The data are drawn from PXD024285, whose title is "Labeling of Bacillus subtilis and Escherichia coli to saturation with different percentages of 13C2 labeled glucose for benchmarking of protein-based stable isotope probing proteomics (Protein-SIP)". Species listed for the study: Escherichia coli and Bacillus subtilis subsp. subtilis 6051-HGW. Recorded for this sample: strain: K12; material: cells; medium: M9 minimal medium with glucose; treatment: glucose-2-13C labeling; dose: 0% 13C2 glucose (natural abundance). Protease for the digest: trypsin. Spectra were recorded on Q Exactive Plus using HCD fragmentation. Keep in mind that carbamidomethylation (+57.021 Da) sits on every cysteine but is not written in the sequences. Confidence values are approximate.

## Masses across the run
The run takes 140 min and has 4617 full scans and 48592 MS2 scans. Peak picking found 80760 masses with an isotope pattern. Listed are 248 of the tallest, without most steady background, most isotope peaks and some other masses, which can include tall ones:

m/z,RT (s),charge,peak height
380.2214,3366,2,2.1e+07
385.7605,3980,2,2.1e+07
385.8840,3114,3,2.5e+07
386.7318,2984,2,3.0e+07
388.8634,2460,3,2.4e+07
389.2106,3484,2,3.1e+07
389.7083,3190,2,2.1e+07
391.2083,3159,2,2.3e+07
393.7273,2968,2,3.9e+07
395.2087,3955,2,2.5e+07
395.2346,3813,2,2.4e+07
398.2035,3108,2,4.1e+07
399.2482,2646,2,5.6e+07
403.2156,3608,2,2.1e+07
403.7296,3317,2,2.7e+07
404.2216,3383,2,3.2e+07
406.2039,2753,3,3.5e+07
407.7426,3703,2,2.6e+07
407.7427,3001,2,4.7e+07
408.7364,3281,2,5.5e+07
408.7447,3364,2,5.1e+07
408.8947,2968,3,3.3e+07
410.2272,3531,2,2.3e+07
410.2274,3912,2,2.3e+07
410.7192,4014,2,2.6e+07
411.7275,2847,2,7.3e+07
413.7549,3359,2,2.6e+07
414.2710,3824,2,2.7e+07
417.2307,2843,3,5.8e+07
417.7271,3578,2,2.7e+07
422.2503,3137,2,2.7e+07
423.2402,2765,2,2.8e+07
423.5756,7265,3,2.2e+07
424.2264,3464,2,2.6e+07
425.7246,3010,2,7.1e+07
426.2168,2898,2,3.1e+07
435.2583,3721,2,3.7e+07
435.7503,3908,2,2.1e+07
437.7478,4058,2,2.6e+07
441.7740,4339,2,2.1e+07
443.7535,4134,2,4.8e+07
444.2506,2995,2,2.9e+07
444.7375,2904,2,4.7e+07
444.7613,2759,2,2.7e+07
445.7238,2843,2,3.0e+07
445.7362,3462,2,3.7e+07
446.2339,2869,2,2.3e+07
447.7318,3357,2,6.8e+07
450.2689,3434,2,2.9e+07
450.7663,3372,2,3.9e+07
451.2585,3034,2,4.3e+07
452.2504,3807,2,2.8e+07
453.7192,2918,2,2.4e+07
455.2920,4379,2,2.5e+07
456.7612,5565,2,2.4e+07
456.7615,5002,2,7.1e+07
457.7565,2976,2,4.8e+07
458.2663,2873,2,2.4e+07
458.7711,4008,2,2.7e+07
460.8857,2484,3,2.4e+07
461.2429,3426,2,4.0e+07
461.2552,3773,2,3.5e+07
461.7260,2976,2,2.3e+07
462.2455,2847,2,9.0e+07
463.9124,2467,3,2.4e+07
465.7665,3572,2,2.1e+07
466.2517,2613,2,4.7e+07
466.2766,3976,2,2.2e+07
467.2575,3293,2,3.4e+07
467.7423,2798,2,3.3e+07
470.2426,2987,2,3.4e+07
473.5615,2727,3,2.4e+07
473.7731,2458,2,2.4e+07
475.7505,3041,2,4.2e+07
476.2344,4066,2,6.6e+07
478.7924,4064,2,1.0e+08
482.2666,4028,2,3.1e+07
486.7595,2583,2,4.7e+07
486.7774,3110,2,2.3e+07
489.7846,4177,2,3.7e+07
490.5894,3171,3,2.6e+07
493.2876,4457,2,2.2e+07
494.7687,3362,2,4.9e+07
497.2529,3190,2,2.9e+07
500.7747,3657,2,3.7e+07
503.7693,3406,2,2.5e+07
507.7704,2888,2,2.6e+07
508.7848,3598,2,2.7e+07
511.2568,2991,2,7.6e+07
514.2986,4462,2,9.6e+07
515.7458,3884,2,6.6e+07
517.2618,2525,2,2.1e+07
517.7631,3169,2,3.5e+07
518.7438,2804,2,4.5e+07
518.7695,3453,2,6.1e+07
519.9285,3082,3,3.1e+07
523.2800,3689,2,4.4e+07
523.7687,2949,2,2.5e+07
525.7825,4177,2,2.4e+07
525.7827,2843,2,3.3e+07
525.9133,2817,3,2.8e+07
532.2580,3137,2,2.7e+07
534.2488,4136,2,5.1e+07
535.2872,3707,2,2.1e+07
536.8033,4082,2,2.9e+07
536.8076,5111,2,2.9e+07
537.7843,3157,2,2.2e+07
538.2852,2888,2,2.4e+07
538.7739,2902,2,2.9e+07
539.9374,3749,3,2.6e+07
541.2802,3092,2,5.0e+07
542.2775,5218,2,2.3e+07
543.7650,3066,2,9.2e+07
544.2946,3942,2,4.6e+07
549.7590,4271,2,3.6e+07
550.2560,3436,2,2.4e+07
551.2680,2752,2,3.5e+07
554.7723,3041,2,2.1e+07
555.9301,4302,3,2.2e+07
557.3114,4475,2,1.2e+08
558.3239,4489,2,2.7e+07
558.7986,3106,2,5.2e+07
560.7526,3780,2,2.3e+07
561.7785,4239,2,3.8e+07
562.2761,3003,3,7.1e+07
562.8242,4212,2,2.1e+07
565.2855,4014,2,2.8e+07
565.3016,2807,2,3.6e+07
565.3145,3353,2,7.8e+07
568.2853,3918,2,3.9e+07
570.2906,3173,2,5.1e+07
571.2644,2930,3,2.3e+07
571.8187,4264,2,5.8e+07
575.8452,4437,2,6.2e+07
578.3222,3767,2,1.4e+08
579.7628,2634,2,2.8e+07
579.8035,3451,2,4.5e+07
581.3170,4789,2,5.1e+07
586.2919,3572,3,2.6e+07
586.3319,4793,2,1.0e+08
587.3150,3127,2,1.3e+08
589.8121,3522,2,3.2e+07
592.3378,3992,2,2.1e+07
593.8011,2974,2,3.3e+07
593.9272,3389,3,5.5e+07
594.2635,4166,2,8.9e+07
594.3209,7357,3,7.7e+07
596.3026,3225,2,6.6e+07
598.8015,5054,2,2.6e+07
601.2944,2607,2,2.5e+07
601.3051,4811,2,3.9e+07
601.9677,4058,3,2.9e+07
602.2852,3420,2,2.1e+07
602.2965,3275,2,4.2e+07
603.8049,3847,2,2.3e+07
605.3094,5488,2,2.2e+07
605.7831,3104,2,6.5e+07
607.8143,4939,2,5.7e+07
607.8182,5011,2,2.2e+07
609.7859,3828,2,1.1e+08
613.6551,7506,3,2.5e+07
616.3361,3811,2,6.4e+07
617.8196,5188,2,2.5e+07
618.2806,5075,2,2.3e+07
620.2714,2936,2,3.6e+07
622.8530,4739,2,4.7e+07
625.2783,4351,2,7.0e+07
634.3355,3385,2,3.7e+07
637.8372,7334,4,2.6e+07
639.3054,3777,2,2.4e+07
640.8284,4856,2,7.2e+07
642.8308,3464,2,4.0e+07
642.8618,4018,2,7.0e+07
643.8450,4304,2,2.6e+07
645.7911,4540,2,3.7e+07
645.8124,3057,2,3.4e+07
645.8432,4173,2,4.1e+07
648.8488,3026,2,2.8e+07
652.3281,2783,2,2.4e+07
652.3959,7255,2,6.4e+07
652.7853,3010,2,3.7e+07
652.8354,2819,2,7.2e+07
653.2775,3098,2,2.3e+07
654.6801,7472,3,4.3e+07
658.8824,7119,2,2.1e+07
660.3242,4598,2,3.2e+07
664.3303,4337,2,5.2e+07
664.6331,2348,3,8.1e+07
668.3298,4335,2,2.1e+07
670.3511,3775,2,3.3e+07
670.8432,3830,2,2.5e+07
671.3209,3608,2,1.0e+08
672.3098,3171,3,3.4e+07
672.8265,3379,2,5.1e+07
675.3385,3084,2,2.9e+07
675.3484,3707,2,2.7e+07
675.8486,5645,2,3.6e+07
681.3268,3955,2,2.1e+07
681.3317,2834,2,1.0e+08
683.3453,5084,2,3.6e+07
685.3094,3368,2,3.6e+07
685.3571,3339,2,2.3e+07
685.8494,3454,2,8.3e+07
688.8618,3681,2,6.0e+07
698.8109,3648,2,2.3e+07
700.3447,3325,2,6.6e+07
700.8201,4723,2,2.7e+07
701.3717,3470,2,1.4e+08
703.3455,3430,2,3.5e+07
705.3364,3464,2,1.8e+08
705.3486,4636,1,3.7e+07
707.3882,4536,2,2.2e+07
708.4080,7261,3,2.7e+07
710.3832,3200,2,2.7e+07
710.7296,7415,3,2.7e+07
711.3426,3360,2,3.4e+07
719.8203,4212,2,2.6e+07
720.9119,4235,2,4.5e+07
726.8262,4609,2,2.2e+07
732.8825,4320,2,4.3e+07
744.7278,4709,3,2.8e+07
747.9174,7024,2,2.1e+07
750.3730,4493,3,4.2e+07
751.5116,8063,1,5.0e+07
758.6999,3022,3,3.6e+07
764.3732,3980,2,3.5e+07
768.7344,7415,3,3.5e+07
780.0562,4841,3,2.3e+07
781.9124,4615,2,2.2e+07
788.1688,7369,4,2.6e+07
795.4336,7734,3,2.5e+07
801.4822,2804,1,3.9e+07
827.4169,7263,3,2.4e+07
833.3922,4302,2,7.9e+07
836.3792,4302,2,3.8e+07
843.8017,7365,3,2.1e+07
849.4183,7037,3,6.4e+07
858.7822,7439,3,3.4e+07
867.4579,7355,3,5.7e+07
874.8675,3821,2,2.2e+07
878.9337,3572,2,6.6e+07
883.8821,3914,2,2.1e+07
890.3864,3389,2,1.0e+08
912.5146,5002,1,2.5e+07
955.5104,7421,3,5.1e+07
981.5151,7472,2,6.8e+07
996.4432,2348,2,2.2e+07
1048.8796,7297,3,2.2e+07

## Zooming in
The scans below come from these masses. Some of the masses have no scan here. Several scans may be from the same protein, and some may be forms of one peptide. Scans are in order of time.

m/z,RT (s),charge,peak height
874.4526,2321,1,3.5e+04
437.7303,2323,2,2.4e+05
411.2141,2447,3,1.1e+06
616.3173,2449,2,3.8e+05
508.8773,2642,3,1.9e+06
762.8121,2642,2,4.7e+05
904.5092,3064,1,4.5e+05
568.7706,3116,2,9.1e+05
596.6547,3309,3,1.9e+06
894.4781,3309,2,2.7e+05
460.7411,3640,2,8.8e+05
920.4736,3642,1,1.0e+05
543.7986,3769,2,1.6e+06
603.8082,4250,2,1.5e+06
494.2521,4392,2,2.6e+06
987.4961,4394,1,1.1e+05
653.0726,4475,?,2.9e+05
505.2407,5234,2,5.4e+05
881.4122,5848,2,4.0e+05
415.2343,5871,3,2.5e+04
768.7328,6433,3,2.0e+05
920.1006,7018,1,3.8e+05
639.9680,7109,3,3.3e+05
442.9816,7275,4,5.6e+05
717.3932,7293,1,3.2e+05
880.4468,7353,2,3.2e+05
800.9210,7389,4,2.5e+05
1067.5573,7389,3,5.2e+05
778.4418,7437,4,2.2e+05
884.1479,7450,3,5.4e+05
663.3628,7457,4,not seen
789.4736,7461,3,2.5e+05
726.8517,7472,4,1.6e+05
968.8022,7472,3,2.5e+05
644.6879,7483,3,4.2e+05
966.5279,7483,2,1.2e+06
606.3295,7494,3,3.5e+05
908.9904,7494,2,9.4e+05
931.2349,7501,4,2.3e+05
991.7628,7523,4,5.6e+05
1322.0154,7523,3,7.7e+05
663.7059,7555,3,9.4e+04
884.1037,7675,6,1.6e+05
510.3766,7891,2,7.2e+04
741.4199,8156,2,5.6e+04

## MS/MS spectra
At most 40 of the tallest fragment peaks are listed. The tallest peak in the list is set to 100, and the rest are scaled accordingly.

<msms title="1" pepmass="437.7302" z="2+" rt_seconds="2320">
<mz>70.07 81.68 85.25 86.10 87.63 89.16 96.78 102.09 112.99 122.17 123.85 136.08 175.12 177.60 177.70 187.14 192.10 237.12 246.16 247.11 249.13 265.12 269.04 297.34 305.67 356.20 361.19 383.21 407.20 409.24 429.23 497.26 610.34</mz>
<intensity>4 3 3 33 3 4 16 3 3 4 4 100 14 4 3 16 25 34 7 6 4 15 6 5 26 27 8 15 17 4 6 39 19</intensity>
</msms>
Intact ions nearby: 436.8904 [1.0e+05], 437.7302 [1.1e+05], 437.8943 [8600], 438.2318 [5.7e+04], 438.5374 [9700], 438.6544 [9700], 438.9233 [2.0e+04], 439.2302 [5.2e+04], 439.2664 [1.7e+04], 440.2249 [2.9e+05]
Peptide call: YTINHAR (0.99)
Peak assignments: imm L/I 86.10 | imm Y 136.08 | y1 175.12 | a2 237.12 | y2 246.16 | b2-H2O 247.11 | y4++ 249.13 | b2 265.12 | y5++ 305.67 | y6++ 356.20 | y3 383.21 | y4 497.26 | y5 610.34

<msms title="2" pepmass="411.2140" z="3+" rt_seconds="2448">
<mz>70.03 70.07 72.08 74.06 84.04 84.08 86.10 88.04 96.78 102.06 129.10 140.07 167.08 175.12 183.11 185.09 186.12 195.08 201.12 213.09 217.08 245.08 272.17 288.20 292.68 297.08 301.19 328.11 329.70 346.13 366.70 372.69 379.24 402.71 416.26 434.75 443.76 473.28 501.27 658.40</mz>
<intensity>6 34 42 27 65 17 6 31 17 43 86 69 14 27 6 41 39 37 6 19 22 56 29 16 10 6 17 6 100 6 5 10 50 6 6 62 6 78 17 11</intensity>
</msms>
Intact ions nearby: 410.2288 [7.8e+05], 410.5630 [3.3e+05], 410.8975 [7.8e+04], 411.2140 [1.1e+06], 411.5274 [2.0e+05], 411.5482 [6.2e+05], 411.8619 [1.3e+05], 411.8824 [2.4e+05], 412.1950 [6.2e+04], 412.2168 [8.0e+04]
Peptide call: ETDEVGKGQIR (0.99)
Peak assignments: imm V 72.08 | imm T 74.06 | imm E-H2O 84.04 | imm K-NH3 84.08 | imm L/I 86.10 | imm D 88.04 | a1 102.06 | y1 175.12 | internal GK 186.12 | b2-H2O 213.09 | internal TD 217.08 | internal DE 245.08 | y2 288.20 | y5-NH3++ 292.68 | y5++ 301.19 | b3-H2O 328.11 | y6++ 329.70 | b3 346.13 | y7++ 379.24 | y3 416.26 | y8-H2O++ 434.75 | y8++ 443.76 | y4 473.28 | y9++ 501.27 | y6 658.40

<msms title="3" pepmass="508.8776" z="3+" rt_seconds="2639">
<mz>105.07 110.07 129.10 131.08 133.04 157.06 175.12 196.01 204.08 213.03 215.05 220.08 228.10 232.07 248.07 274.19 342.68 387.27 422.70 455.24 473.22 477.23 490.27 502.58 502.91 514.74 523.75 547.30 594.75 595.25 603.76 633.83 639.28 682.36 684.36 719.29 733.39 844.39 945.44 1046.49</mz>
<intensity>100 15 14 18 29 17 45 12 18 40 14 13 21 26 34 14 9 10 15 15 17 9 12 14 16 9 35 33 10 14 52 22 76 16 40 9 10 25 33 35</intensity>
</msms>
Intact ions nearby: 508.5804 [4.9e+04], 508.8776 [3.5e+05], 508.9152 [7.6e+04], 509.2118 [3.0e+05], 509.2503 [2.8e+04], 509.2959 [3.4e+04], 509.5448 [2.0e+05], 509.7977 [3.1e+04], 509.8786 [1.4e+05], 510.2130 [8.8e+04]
Peptide call: SCACTTCHCIVR (0.99)
Peak assignments: imm H 110.07 | imm C(cam) 133.04 | y1 175.12 | internal CA-CO 204.08 | a2 220.08 | internal CA 232.07 | b2 248.07 | y2 274.19 | y5++ 342.68 | y3 387.27 | y6++ 422.70 | y7++ 473.22 | y8-H2O++ 514.74 | y8++ 523.75 | y4 547.30 | y9-H2O++ 594.75 | y9-NH3++ 595.25 | y9++ 603.76 | y10++ 639.28 | y5 684.36 | y11++ 719.29 | y6 844.39 | y7 945.44 | y8 1046.49

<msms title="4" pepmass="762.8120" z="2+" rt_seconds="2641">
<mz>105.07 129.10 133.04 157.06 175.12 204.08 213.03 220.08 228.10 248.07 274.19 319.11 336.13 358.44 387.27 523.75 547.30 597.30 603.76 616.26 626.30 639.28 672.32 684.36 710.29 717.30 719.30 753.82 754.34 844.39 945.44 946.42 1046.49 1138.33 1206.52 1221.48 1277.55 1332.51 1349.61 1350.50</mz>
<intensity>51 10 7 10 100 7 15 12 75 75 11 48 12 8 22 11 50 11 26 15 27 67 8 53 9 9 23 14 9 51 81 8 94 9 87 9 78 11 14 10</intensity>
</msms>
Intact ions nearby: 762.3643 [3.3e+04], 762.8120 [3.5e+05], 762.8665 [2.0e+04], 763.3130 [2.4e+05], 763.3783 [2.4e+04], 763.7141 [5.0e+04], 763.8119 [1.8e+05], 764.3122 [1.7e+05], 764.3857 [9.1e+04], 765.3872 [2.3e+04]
The same neutral mass as scan 3, in a different charge state and at about the same time. Shared peaks include that scan's y5, y6, y7, y8, y8++, y9++, y10++ and y11++.
Peptide call: SCACTTCHCIVR (0.99)
Peak assignments: imm C(cam) 133.04 | y1 175.12 | a2 220.08 | b2 248.07 | y2 274.19 | b3 319.11 | y3 387.27 | y8++ 523.75 | y4 547.30 | y9++ 603.76 | y10++ 639.28 | y5 684.36 | y11-H2O++ 710.29 | y11++ 719.30 | y6 844.39 | y7 945.44 | y8 1046.49 | y9 1206.52 | y10 1277.55 | b11 1350.50

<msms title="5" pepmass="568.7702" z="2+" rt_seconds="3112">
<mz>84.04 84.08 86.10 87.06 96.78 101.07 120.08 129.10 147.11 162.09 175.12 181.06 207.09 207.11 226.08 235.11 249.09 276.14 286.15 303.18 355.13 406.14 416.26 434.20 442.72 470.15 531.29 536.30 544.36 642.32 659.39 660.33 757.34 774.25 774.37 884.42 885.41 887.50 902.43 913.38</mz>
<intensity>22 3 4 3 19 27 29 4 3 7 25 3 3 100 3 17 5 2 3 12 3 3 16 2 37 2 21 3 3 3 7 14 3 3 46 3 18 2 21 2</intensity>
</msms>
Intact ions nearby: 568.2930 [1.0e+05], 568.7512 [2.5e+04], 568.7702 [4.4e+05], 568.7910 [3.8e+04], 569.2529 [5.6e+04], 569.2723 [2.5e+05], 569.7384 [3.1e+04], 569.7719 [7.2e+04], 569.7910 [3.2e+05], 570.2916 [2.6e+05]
Peptide call: SFQNEDLQR (0.99)
Peak assignments: imm E-H2O 84.04 | imm L/I 86.10 | imm N 87.06 | imm Q 101.07 | imm F 120.08 | y1 175.12 | a2 207.11 | b2 235.11 | y2-NH3 286.15 | y2 303.18 | y3 416.26 | y7-H2O++ 442.72 | y4 531.29 | y5-H2O 642.32 | y5 660.33 | y6 774.37 | y7-H2O 884.42 | y7-NH3 885.41 | y7 902.43

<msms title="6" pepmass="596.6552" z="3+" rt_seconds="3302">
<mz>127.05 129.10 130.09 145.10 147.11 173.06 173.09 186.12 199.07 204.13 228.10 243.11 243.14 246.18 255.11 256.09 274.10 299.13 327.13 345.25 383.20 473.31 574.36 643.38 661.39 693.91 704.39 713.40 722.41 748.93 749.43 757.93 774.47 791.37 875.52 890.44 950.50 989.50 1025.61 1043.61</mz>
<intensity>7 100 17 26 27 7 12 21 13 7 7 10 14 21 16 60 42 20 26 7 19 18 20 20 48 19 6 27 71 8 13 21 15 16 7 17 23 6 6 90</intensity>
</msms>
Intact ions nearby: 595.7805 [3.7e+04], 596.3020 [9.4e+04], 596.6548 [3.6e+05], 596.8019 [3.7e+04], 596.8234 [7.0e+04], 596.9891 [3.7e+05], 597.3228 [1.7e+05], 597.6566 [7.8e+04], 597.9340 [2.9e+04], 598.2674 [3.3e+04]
Peptide call: GDTAGTGGKPATLSTGAVVK (0.99)
Peak assignments: y1-H2O 129.10 | y1-NH3 130.09 | internal TA-CO 145.10 | y1 147.11 | b2 173.06 | internal TA 173.09 | internal GK 186.12 | internal GGK 243.14 | y2 246.18 | b3-H2O 256.09 | b3 274.10 | b4-H2O 327.13 | y3 345.25 | y5 473.31 | y6 574.36 | y14++ 643.38 | y7 661.39 | y15++ 693.91 | y16-H2O++ 713.40 | y16++ 722.41 | y17-H2O++ 748.93 | y17-H2O++ 13C 749.43 | y17++ 757.93 | y8 774.47 | y9 875.52 | y11-H2O 1025.61 | y11 1043.61

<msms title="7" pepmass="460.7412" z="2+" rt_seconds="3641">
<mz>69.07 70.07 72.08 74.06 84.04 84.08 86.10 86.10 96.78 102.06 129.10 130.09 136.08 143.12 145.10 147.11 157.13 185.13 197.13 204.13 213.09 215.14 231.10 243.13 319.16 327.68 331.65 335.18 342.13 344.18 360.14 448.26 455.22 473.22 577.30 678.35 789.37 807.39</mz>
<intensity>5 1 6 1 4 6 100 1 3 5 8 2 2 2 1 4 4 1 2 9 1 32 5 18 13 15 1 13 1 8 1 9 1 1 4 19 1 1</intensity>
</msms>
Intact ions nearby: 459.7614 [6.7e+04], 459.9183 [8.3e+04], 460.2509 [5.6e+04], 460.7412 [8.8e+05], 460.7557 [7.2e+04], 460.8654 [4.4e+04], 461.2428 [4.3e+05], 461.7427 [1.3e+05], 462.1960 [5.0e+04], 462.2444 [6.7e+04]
Peptide call: IETELMGK (0.99)
Peak assignments: imm T 74.06 | imm E-H2O 84.04 | imm K-NH3 84.08 | imm L/I 86.10 | imm E 102.06 | y1-H2O 129.10 | y1-NH3 130.09 | y1 147.11 | y2 204.13 | internal ET-H2O 213.09 | a2 215.14 | internal ET 231.10 | b2 243.13 | y3 335.18 | internal ETE-H2O 342.13 | b3 344.18 | internal ETE 360.14 | y4 448.26 | b4-H2O 455.22 | b4 473.22 | y5 577.30 | y6 678.35 | y7 807.39

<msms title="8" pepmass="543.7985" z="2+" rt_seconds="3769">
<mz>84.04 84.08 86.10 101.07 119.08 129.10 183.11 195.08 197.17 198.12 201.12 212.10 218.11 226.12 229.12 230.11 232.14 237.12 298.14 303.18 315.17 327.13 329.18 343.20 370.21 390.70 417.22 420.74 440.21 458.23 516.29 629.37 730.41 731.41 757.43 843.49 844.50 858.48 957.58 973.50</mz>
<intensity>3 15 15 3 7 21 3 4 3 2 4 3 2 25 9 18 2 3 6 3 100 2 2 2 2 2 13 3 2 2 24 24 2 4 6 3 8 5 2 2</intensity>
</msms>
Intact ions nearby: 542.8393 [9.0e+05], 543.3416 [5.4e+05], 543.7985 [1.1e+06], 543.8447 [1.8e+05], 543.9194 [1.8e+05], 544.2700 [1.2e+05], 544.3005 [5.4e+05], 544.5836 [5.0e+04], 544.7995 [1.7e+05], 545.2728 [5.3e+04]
Peptide call: LDTQLVNAGR (0.99)
Peak assignments: imm Q-NH3 84.04 | imm L/I 86.10 | imm Q 101.07 | a2 201.12 | b2 229.12 | y2 232.14 | y3 303.18 | internal TQL 343.20 | y4 417.22 | y8-H2O++ 420.74 | b4-H2O 440.21 | b4 458.23 | y5 516.29 | y6 629.37 | y7 757.43 | y8 858.48 | y9 973.50

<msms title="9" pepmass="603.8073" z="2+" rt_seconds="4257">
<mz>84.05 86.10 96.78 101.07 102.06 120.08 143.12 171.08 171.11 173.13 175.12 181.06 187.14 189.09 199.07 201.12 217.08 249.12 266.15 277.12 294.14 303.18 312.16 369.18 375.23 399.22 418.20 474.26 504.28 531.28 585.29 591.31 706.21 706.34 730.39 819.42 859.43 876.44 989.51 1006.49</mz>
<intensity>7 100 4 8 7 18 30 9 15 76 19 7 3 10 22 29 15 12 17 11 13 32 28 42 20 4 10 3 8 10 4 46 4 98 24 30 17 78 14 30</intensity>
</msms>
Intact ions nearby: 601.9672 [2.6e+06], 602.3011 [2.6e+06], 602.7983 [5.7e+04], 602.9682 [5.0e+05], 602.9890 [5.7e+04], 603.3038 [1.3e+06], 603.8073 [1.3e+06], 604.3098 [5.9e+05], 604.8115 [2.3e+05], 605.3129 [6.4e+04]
Peptide call: TVFEQAIDQR (0.95)
Peak assignments: imm E-H2O 84.05 | imm L/I 86.10 | imm Q 101.07 | imm E 102.06 | imm F 120.08 | a2 173.13 | y1 175.12 | b2 201.12 | y2 303.18 | y3 418.20 | y4 531.28 | y5-NH3 585.29 | y6 730.39 | y7 859.43 | y8 1006.49
Apparently also in the isolation window: ESLGLDSESIR (2+), giving b2 217.08 | y3 375.23 | y4 504.28 | y5 591.31 | y6 706.34 | y7 819.42 | y8 876.44

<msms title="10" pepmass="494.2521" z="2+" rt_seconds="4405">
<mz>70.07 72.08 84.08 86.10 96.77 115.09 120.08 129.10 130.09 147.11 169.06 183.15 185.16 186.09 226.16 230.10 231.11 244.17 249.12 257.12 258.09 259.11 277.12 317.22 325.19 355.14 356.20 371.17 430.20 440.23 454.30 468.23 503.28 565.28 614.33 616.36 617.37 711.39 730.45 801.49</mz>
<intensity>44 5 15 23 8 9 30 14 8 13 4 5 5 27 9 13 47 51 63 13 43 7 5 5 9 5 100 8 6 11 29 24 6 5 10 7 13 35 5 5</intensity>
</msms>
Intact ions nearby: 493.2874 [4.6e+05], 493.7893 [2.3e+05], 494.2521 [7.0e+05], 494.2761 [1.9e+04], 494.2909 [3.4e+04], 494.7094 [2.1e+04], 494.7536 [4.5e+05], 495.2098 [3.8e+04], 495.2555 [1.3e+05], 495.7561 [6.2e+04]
Peptide call: EFPCPIPK (0.99)
Peak assignments: imm P 70.07 | imm K-NH3 84.08 | imm L/I 86.10 | imm F 120.08 | y1-H2O 129.10 | y1-NH3 130.09 | y1 147.11 | y2-H2O 226.16 | internal PC-CO 230.10 | y2 244.17 | a2 249.12 | internal PC 258.09 | b2-H2O 259.11 | b2 277.12 | internal PCP 355.14 | y6++ 356.20 | internal CPI 371.17 | y4 454.30 | internal PCPI 468.23 | internal PCPIP 565.28 | y5 614.33 | y6 711.39
Apparently also in the isolation window: ANALLADGLK (2+), giving b2 186.09 | b3 257.12 | y3 317.22 | y5 503.28 | y6 616.36

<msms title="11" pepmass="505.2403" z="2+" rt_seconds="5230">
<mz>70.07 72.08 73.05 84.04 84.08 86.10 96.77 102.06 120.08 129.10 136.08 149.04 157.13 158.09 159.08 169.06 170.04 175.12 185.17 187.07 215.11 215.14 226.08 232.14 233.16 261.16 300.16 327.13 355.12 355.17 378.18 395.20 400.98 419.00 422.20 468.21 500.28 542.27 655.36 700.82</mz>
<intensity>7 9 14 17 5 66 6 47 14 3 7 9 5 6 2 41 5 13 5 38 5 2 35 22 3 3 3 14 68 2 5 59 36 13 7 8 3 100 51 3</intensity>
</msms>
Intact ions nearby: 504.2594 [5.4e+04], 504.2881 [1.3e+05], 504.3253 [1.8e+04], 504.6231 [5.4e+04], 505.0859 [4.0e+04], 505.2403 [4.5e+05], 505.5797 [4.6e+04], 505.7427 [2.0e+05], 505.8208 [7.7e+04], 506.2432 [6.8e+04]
Peptide call: AN(-17.03)GELFYGR (0.75)
Peak assignments: imm E-H2O 84.04 | imm L/I 86.10 | imm E 102.06 | imm F 120.08 | imm Y 136.08 | y1-NH3 158.09 | internal GE-CO 159.08 | b2 169.06 | y1 175.12 | internal GE 187.07 | y2-NH3 215.11 | b3 226.08 | y2 232.14 | internal LF-CO 233.16 | internal LF 261.16 | internal GEL 300.16 | a4 327.13 | b4 355.12 | y3-NH3 378.18 | y3 395.20 | b5 468.21 | y4 542.27 | y5 655.36

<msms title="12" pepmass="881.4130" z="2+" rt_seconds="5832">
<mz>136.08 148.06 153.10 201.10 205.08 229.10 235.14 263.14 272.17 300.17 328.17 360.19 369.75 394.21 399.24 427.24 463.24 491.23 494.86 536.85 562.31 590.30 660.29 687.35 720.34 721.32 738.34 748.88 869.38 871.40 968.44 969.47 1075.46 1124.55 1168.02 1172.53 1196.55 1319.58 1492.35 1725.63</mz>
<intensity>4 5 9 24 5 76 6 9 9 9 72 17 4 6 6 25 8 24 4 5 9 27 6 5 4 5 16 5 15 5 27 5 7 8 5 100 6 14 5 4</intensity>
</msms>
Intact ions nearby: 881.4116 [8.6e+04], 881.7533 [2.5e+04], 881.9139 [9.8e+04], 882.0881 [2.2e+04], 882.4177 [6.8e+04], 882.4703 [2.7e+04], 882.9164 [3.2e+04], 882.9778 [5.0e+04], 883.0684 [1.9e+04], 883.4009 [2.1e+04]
Peptide call: VYPMVPPGAANTEMVGE (0.90)
Peak assignments: imm Y 136.08 | y1 148.06 | y2 205.08 | a2 235.14 | b2 263.14 | internal PMV 328.17 | b3 360.19 | internal PPGAA 394.21 | b4 491.23 | a5 562.31 | b5 590.30 | b6 687.35 | y11 1075.46 | y12 1172.53

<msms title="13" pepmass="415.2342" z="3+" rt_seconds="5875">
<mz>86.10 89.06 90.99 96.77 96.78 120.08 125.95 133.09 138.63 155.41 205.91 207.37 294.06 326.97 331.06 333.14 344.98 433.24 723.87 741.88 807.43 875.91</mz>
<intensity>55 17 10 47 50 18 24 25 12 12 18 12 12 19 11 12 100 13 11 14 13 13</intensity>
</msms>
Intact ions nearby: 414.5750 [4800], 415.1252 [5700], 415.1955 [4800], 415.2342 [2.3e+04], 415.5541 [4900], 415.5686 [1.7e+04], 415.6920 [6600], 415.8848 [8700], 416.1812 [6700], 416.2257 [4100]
Peptide call: no confident match

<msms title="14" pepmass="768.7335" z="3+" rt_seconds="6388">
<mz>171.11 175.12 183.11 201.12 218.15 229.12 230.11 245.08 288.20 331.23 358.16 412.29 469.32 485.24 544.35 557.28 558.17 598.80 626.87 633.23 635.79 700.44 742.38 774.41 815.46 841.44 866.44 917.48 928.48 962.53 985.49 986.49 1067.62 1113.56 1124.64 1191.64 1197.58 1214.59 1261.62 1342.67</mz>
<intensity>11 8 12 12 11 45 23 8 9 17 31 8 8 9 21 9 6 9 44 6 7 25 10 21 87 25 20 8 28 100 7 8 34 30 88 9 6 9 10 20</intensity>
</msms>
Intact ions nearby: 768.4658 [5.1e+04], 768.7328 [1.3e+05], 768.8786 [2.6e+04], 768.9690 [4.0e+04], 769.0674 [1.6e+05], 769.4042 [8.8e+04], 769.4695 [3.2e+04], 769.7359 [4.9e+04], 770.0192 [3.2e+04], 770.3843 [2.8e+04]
Peptide call: no confident match

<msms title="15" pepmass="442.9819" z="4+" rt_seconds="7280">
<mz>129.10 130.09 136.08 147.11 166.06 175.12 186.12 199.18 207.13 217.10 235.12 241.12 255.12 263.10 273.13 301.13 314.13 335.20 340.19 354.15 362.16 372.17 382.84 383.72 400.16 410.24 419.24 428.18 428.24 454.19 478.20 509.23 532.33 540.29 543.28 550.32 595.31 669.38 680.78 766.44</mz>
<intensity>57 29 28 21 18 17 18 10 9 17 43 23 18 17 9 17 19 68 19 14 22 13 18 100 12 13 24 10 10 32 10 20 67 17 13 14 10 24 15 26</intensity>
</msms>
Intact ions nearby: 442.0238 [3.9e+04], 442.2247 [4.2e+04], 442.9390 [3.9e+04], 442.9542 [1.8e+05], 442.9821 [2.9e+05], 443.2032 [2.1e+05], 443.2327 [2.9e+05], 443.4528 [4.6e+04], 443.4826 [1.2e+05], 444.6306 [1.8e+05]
Peptide call: FDEGKLPTDPHLMLR (0.99)
Peak assignments: y1 175.12 | b2 263.10 | internal PTD 314.13 | y5++ 335.20 | y6++ 383.72 | y3 419.24 | y4 532.33 | y9++ 540.29 | y5 669.38 | y6 766.44

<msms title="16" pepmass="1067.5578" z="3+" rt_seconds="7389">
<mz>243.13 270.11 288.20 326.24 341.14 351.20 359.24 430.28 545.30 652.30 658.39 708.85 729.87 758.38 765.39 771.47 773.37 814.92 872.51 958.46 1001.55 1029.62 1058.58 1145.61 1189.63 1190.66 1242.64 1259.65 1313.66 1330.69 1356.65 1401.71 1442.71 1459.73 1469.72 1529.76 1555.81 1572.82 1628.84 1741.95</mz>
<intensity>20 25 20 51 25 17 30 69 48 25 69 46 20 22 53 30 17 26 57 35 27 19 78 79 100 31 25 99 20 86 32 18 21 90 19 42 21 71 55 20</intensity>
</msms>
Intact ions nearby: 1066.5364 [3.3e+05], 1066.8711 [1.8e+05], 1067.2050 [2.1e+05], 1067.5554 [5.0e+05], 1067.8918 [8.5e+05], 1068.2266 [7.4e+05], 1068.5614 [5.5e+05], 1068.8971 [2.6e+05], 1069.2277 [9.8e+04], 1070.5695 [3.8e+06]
Peptide call: IVILPHQDLCPDGAVLEANSGETILDAALR (0.99)
Peak assignments: internal LE 243.13 | internal PDG 270.11 | y2 288.20 | b3 326.24 | internal PDGA 341.14 | y3 359.24 | y4 430.28 | y5 545.30 | y6 658.39 | b13++ 729.87 | b14++ 765.39 | y7 771.47 | b15++ 814.92 | y8 872.51 | y9 1001.55 | y10 1058.58 | y11 1145.61 | b10 1189.63 | y12-NH3 1242.64 | y12 1259.65 | y13-NH3 1313.66 | y13 1330.69 | b12 1401.71 | y14-NH3 1442.71 | y14 1459.73 | b14 1529.76 | y15-NH3 1555.81 | y15 1572.82 | b15 1628.84

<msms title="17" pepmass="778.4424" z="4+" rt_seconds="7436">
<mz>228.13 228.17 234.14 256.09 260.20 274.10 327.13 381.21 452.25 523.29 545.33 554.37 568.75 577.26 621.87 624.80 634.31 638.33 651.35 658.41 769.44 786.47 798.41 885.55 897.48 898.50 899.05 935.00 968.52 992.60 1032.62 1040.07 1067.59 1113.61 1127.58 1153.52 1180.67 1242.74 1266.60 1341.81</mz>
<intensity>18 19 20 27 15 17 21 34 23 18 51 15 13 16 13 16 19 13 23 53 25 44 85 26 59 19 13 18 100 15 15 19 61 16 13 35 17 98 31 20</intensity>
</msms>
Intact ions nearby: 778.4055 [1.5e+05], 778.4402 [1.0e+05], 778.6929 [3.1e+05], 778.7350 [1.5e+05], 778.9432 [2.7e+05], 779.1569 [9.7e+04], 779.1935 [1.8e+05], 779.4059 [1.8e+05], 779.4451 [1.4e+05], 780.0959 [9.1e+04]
Peptide call: GDTAGTGGKPATLSTGAVVKVPLFVQIGEVIK (0.90)
Peak assignments: internal VQ 228.13 | internal VK 228.17 | b3-H2O 256.09 | y2 260.20 | b3 274.10 | b4-H2O 327.13 | y5 545.33 | y11++ 621.87 | y6 658.41 | y7-NH3 769.44 | y7 786.47 | y8 885.55 | b21++ 935.00 | y19++ 992.60 | b23++ 1040.07 | b24++ 1113.61 | b13 1127.58 | y11 1242.74 | y12 1341.81
Apparently also in the isolation window: GHTLTQSQNDALVAVFQAAFSK (3+), giving y2 234.14 | y3 381.21 | y4 452.25 | y5 523.29 | b6 638.33 | y6 651.35 | y7 798.41 | y8 897.48 | y9 968.52 | y10 1067.59 | b11 1153.52 | y11 1180.67 | b12 1266.60

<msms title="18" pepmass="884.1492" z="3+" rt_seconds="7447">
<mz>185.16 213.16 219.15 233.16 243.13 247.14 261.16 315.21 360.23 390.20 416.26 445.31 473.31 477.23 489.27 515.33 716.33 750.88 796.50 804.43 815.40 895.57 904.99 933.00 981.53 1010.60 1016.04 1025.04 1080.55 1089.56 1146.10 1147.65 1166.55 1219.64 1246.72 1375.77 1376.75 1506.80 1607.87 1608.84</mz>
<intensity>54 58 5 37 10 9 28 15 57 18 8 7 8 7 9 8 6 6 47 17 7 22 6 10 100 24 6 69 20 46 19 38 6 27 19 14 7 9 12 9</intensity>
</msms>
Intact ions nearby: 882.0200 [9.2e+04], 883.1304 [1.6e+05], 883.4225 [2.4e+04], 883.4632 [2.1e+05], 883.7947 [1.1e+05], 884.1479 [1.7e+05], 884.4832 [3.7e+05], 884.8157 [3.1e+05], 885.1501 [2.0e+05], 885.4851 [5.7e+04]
Peptide call: IVFLESPGSITMEVHDVPAIVAAVR (0.99)
Peak assignments: a2 185.16 | b2 213.16 | internal VF-CO 219.15 | internal FL-CO 233.16 | internal LE 243.13 | internal VF 247.14 | internal FL 261.16 | b3 360.23 | internal FLE 390.20 | y4 416.26 | a4 445.31 | b4 473.31 | internal FLES 477.23 | internal VFLE 489.27 | y5 515.33 | y8 796.50 | y15++ 804.43 | y9 895.57 | y18++ 933.00 | y19++ 981.53 | y10 1010.60 | y20-H2O++ 1016.04 | y20++ 1025.04 | y21-H2O++ 1080.55 | y21++ 1089.56 | y22++ 1146.10 | y11 1147.65 | y23++ 1219.64 | y12 1246.72 | y13 1375.77 | y14 1506.80

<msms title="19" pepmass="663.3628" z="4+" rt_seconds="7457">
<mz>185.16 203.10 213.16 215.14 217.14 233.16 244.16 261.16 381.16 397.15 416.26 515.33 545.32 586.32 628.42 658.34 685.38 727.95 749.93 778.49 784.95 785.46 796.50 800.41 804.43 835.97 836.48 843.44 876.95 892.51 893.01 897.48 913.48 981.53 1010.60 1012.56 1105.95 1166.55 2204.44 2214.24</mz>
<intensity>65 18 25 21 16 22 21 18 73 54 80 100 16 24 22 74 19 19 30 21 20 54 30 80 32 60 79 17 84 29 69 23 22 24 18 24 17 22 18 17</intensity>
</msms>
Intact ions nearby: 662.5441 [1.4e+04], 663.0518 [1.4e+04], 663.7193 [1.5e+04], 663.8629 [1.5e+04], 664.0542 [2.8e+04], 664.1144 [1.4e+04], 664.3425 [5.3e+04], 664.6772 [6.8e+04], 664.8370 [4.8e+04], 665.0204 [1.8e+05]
Same neutral mass as scan 18, in a different charge state and at about the same time. Recurring here: that scan's b2, y4, y5, y8, y10, y15++ and y19++.
Peptide call: IVFLESPGSITMEVHDVPAIVAAVR (0.90)
Peak assignments: a2 185.16 | b2 213.16 | y4 416.26 | y5 515.33 | y6 628.42 | y8 796.50 | y15++ 804.43 | y19++ 981.53 | y10 1010.60

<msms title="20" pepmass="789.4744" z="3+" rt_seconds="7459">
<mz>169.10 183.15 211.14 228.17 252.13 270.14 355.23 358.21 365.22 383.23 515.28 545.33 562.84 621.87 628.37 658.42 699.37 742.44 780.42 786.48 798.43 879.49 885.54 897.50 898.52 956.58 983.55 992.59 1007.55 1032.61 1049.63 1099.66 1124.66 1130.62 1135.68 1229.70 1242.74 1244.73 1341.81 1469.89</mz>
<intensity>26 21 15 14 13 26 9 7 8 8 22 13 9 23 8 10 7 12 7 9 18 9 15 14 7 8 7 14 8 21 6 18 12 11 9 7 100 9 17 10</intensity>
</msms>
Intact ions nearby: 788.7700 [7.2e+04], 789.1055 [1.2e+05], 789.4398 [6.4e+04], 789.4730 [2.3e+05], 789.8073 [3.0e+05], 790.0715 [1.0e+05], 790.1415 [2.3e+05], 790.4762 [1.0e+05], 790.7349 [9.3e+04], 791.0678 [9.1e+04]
Relative to scan 17, the neutral mass is about 744.34 Da lighter. Shared peaks include scan 17's y5, y6, y7, y8, y11, y11++, y12 and y19++. Moved by the same mass, divided by the ion's charge: that scan's b13 to 383.23 (b4 here), b21++ to 562.84 (b12++ here).
Peptide call: PATLSTGAVVKVPLFVQIGEVIK (0.99)
Peak assignments: b2 169.10 | internal PL-CO 183.15 | internal PL 211.14 | internal VK 228.17 | b3-H2O 252.13 | b3 270.14 | a4 355.23 | internal PLF 358.21 | b4-H2O 365.22 | b4 383.23 | y5 545.33 | b12++ 562.84 | y11++ 621.87 | y6 658.42 | b8 699.37 | b9-H2O 780.42 | y7 786.48 | b9 798.43 | b10-H2O 879.49 | y8 885.54 | b10 897.50 | y19++ 992.59 | y9 1032.61 | y21++ 1099.66 | b12 1124.66 | y11 1242.74 | y12 1341.81 | y13 1469.89

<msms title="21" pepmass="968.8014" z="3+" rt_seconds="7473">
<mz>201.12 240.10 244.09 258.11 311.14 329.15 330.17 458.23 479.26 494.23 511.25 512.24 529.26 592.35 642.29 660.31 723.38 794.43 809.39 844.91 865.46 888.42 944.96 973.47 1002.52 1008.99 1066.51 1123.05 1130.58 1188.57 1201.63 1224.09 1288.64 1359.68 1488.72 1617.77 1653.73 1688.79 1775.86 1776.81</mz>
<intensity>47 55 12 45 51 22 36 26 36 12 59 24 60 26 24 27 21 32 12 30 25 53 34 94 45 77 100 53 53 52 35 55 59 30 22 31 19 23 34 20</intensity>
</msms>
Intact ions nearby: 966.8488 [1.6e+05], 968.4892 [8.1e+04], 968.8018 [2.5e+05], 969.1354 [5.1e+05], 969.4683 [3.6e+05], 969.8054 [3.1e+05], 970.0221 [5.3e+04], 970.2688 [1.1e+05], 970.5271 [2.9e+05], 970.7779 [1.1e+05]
Peptide call: SIEQAMLDAGLSAEEASAGAHAAMINFAK (0.99)
Peak assignments: b2 201.12 | internal EQ-H2O 240.10 | internal DAG 244.09 | internal EQ 258.11 | internal EQA-H2O 311.14 | internal EQA 329.15 | b3 330.17 | b4 458.23 | y4 479.26 | b5-H2O 511.25 | b5-NH3 512.24 | b5 529.26 | y5 592.35 | b6-H2O 642.29 | b6 660.31 | y6 723.38 | y7 794.43 | y16++ 809.39 | y17++ 844.91 | y8 865.46 | b8 888.42 | y19++ 944.96 | y20++ 973.47 | y9 1002.52 | y21++ 1008.99 | y22++ 1066.51 | y23++ 1123.05 | y11 1130.58 | y24++ 1188.57 | y12 1201.63 | y25++ 1224.09 | y13 1288.64 | y14 1359.68 | y15 1488.72 | y16 1617.77 | y17 1688.79 | y18 1775.86

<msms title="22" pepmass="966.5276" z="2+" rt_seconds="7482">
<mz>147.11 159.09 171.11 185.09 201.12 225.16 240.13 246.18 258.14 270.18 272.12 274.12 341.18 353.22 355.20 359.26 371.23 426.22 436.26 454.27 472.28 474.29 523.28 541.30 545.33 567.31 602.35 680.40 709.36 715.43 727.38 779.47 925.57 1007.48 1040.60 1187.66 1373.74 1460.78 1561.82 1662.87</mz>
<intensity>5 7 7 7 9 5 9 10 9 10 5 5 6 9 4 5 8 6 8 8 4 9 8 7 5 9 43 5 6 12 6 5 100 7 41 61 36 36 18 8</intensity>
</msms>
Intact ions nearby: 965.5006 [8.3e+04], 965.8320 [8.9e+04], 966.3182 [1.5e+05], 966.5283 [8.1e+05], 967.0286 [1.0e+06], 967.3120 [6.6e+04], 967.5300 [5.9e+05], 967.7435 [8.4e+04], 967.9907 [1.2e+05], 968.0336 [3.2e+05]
Peptide call: LGVTTSWFDPLIGADIVK (0.99)
Peak assignments: y1 147.11 | imm W 159.09 | b2 171.11 | internal VT 201.12 | internal GVT-H2O 240.13 | y2 246.18 | internal GVT 258.14 | b3 270.18 | internal SW 274.12 | b4-H2O 353.22 | y3 359.26 | b4 371.23 | b5-H2O 454.27 | b5 472.28 | y4 474.29 | b6-H2O 541.30 | y5 545.33 | internal PLIGAD 567.31 | y6 602.35 | y7 715.43 | b7-H2O 727.38 | y9 925.57 | b9 1007.48 | y10 1040.60 | y11 1187.66 | y12 1373.74 | y13 1460.78 | y14 1561.82 | y15 1662.87

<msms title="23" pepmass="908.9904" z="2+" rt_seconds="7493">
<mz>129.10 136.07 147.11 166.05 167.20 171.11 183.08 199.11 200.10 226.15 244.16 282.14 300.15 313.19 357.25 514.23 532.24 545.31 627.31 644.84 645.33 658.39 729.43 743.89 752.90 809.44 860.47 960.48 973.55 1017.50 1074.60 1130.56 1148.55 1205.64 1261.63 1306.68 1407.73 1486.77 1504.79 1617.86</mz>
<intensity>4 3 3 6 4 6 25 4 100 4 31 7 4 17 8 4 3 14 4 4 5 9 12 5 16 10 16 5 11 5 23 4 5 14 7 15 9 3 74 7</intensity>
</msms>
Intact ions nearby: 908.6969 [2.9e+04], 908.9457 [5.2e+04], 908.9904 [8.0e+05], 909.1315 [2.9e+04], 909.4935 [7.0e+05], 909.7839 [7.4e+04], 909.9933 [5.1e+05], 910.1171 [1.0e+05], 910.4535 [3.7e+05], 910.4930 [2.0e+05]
Peptide call: AQLPTTMTLMALGMLPK (0.99)
Peak assignments: y1-H2O 129.10 | y1 147.11 | internal LG 171.11 | b2-NH3 183.08 | internal PT 199.11 | b2 200.10 | y2-H2O 226.15 | y2 244.16 | internal PTT-H2O 282.14 | internal PTT 300.15 | b3 313.19 | y3 357.25 | internal PTTMT 532.24 | y5 545.31 | y12-H2O++ 644.84 | y12-NH3++ 645.33 | y6 658.39 | y7 729.43 | y14-H2O++ 743.89 | y14++ 752.90 | y15++ 809.44 | y8 860.47 | y9 973.55 | y10 1074.60 | y11 1205.64 | y12 1306.68 | y13 1407.73 | y14-H2O 1486.77 | y14 1504.79 | y15 1617.86

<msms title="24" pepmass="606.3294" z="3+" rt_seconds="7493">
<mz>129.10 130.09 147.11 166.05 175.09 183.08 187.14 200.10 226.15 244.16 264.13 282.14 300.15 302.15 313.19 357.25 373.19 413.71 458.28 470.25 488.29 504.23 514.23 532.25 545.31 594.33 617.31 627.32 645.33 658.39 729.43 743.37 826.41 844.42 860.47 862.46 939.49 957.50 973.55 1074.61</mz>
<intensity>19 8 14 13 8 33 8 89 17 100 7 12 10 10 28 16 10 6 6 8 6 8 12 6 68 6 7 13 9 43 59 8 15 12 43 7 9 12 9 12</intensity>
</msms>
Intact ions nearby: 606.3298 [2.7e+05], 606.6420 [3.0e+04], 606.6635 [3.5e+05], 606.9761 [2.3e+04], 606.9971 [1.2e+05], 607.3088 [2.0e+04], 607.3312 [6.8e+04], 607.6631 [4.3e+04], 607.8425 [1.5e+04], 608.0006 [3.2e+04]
The same neutral mass as scan 23, at another charge and at about the same time. Recurring here: that scan's y1, y2, y3, y5, y6, y7, y8 and y9.
Peptide call: AQLPTTMTLMALGMLPK (0.99)
Peak assignments: y1-H2O 129.10 | y1-NH3 130.09 | y1 147.11 | b2-NH3 183.08 | b2 200.10 | y2-H2O 226.15 | y2 244.16 | internal PTT-H2O 282.14 | internal PTT 300.15 | internal LGM 302.15 | b3 313.19 | y3 357.25 | internal MALG 373.19 | y5 545.31 | b6-H2O 594.33 | y12-NH3++ 645.33 | y6 658.39 | y7 729.43 | b7 743.37 | b8-H2O 826.41 | b8 844.42 | y8 860.47 | b9-H2O 939.49 | b9 957.50 | y9 973.55

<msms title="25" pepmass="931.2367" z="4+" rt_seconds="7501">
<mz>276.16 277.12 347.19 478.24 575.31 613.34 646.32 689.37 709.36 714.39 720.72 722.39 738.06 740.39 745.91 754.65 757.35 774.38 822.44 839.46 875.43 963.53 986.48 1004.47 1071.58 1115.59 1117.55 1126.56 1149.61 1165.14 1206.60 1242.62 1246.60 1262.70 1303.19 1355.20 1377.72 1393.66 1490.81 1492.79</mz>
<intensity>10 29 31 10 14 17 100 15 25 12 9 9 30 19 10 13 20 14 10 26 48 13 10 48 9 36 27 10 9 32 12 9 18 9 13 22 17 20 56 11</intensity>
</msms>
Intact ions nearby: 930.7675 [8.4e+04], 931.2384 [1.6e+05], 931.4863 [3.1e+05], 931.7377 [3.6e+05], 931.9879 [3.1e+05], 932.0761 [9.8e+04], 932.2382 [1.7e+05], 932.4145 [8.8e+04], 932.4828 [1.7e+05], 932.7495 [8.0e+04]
Peptide call: IAQSGRPGPVWIDIPKDVQTAVFEIETQPAMAEK (0.99)
Peak assignments: y2 276.16 | internal FE 277.12 | y3 347.19 | y4 478.24 | b11++ 575.31 | b6 613.34 | y6 646.32 | b13++ 689.37 | b14++ 745.91 | y7-NH3 757.35 | y7 774.38 | y8 875.43 | b10 963.53 | y9 1004.47 | b20-NH3++ 1071.58 | b21++ 1115.59 | y10 1117.55 | b11 1149.61 | b22++ 1165.14 | y11 1246.60 | b12 1262.70 | b24++ 1303.19 | b13 1377.72 | y12 1393.66 | b14 1490.81

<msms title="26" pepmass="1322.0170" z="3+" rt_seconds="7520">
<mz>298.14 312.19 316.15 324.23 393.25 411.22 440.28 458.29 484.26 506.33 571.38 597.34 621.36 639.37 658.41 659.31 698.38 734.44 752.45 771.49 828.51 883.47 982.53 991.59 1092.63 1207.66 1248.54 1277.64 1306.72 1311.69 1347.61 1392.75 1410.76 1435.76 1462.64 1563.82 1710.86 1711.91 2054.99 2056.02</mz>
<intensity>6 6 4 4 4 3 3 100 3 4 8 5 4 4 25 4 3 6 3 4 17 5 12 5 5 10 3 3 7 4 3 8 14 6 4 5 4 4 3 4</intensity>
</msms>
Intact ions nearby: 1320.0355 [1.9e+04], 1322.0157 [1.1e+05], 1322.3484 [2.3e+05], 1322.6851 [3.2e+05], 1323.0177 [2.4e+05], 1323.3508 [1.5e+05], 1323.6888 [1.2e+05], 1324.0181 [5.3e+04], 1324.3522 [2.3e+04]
Peptide call: LDSIPLICITGQVPASMIGTDAFQEVDTYGISIPITK (0.90)
Peak assignments: b3-H2O 298.14 | internal PIT 312.19 | b3 316.15 | internal IPL 324.23 | b4-H2O 411.22 | y4-H2O 440.28 | y4 458.29 | internal PLIC 484.26 | y5 571.38 | internal PLICI 597.34 | b6-H2O 621.36 | b6 639.37 | y6 658.41 | internal PLICIT 698.38 | b7-H2O 734.44 | b7 752.45 | y7 771.49 | y8 828.51 | y9 991.59 | y10 1092.63 | y11 1207.66 | y24++ 1277.64 | y12 1306.72 | b12 1311.69 | b13-H2O 1392.75 | b13 1410.76 | y13 1435.76 | y14 1563.82

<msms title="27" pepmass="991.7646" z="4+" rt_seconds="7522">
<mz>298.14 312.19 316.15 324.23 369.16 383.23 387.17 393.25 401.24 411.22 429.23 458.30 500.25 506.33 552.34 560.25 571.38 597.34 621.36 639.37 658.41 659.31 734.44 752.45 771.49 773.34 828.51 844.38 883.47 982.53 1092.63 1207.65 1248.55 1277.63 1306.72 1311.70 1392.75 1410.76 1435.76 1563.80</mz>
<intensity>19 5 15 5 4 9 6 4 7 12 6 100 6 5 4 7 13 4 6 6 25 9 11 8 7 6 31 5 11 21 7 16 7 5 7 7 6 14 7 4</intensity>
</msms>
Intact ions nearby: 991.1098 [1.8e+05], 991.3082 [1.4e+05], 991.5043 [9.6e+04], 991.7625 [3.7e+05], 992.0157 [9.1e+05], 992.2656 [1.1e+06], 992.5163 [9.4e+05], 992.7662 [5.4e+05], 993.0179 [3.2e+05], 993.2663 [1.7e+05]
Same neutral mass as scan 26, at another charge and at about the same time. The peaks in common include scan 26's y6, y7, y8, y10, y11, y12, y13 and y24++.
Peptide call: LDSIPLICITGQVPASMIGTDAFQEVDTYGISIPITK (0.90)
Peak assignments: b3-H2O 298.14 | internal PIT 312.19 | b3 316.15 | internal IPL 324.23 | internal PASM 387.17 | a4 401.24 | b4-H2O 411.22 | b4 429.23 | y4 458.30 | internal PASMI 500.25 | y5 571.38 | internal PLICI 597.34 | b6-H2O 621.36 | b6 639.37 | y6 658.41 | b7-H2O 734.44 | b7 752.45 | y7 771.49 | y8 828.51 | y10 1092.63 | y11 1207.65 | y24++ 1277.63 | y12 1306.72 | b12 1311.70 | b13-H2O 1392.75 | b13 1410.76 | y13 1435.76

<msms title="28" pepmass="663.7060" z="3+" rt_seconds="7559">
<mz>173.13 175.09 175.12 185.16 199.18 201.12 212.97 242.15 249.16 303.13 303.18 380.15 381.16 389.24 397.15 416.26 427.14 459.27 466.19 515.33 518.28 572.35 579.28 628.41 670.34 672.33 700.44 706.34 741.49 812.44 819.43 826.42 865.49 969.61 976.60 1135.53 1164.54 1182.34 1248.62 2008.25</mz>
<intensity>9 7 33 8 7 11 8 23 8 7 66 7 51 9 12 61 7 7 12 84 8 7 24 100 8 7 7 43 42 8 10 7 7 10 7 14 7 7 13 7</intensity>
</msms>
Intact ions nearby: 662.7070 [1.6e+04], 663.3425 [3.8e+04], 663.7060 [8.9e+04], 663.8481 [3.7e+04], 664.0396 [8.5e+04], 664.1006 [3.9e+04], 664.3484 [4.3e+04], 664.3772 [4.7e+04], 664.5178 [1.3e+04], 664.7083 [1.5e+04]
Peptide call: STNYILQEADLLIVLGAR (0.99)
Peak assignments: y1 175.12 | internal LQ 242.15 | b3 303.13 | y3 303.18 | y4 416.26 | b4 466.19 | y5 515.33 | b5 579.28 | y6 628.41 | y7 741.49 | y9 969.61 | b10 1135.53 | b11 1248.62
Apparently also in the isolation window: AMLQDIATLTGGTVISEEIGMELEK (4+), giving y3 389.24 | y4 518.28 | y6 706.34 | y7 819.43 | y10 1164.54

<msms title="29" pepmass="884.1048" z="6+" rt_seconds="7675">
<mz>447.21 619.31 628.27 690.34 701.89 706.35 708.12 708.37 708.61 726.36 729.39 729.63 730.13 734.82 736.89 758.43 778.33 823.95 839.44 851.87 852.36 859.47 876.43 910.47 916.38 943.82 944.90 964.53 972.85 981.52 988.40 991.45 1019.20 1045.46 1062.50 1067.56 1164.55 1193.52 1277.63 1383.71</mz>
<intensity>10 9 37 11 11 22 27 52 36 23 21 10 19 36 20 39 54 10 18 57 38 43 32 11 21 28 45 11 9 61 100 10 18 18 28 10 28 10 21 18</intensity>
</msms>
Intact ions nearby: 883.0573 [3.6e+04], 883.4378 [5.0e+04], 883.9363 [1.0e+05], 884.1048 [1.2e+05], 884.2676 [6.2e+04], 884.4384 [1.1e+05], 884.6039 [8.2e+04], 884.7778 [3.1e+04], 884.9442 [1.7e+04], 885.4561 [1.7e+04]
Peptide call: no peptide assigned

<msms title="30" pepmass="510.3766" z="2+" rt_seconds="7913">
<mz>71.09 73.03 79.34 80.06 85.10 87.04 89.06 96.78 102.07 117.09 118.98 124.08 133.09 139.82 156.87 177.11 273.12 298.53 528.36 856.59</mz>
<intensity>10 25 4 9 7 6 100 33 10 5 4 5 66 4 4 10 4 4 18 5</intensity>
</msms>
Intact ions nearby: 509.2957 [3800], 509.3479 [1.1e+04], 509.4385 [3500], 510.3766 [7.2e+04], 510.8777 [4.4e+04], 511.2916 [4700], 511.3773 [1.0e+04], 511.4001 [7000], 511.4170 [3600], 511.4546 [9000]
Peptide call: no reliable match

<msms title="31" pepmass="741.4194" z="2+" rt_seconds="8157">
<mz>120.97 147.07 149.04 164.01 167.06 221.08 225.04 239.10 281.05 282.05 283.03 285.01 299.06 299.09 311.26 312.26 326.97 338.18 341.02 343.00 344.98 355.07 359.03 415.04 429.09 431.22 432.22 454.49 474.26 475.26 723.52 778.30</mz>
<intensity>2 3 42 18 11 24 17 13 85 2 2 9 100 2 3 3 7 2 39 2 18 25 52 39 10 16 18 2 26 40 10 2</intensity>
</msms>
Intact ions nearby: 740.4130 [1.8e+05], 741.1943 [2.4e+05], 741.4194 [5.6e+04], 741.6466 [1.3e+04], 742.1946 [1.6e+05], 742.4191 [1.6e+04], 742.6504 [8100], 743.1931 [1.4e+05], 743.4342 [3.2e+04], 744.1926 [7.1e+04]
Peptide call: not identified

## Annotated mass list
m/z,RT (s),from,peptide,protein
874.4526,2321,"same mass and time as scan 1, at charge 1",YTINHAR,fdx
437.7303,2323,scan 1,YTINHAR,fdx
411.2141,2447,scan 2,ETDEVGKGQIR,sopA
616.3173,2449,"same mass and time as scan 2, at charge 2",ETDEVGKGQIR,sopA
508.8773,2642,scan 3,SCACTTCHCIVR,fdx
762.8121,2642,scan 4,SCACTTCHCIVR,fdx
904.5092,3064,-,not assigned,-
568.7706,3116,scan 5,SFQNEDLQR,yigB
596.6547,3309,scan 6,GDTAGTGGKPATLSTGAVVK,efp
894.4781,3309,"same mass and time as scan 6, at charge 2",GDTAGTGGKPATLSTGAVVK,efp
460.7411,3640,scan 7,IETELMGK,sopA
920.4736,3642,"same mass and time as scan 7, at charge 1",IETELMGK,sopA
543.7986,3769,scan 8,LDTQLVNAGR,metC
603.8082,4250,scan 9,TVFEQAIDQR,sopA
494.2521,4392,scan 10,EFPCPIPK,ilvB
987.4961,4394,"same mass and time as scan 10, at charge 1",EFPCPIPK,ilvB
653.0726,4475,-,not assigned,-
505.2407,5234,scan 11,AN(-17.03)GELFYGR (uncertain),"metC, if the peptide is right"
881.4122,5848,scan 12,VYPMVPPGAANTEMVGE,ilvB
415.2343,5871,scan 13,not assigned,-
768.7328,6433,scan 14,not assigned,-
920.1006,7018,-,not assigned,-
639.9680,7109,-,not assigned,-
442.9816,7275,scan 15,FDEGKLPTDPHLMLR,sopA
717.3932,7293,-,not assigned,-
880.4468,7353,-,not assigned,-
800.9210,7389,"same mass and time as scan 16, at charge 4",IVILPHQDLCPDGAVLEANSGETILDAALR,fdx
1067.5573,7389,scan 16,IVILPHQDLCPDGAVLEANSGETILDAALR,fdx
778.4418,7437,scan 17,GDTAGTGGKPATLSTGAVVKVPLFVQIGEVIK,efp
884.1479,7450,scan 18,IVFLESPGSITMEVHDVPAIVAAVR,metC
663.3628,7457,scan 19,IVFLESPGSITMEVHDVPAIVAAVR,metC
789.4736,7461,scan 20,PATLSTGAVVKVPLFVQIGEVIK,efp
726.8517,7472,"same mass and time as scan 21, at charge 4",SIEQAMLDAGLSAEEASAGAHAAMINFAK,yigB
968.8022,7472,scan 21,SIEQAMLDAGLSAEEASAGAHAAMINFAK,yigB
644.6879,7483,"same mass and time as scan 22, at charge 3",LGVTTSWFDPLIGADIVK,metC
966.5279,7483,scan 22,LGVTTSWFDPLIGADIVK,metC
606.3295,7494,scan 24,AQLPTTMTLMALGMLPK,ilvB
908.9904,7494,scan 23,AQLPTTMTLMALGMLPK,ilvB
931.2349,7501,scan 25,IAQSGRPGPVWIDIPKDVQTAVFEIETQPAMAEK,ilvB
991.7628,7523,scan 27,LDSIPLICITGQVPASMIGTDAFQEVDTYGISIPITK,ilvB
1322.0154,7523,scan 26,LDSIPLICITGQVPASMIGTDAFQEVDTYGISIPITK,ilvB
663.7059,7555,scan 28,STNYILQEADLLIVLGAR,ilvB
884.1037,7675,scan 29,not assigned,-
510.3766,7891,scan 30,not assigned,-
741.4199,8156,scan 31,not assigned,-

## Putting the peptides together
- Scans 1, 3, 4 and 16: 3 peptides of 2Fe-2S ferredoxin (fdx, P0A9R5). These scans cover residues 4-33, 45-56 and 103-109 of its 111 residues.
- Scans 2, 7, 9 and 15: 4 peptides of Protein SopA (sopA, P62557). These scans cover residues 203-225, 334-344 and 347-356 of its 388 residues.
- Scans 5 and 21: 2 peptides of 5-amino-6-(5-phospho-D-ribitylamino)uracil phosphatase YigB (yigB, P0ADP0). These scans cover residues 48-56 and 79-107 of its 238 residues.
- Scans 6, 17 and 20: 3 peptides of Elongation factor P (efp, P0A6N6). These scans cover residues 144-175 of its 188 residues.
- Scans 8, 18, 19 and 22: 3 peptides of Cystathionine beta-lyase MetC (metC, P06721). These scans cover residues 6-15, 125-142 and 150-174 of its 395 residues. Scan 11 may belong here too.
- Scans 10, 12, 23, 24, 25, 26, 27 and 28: 6 peptides of Acetolactate synthase isozyme 1 large subunit (ilvB, P08142). These scans cover residues 100-136, 157-190, 236-252, 268-285, 356-363 and 546-562 of its 562 residues.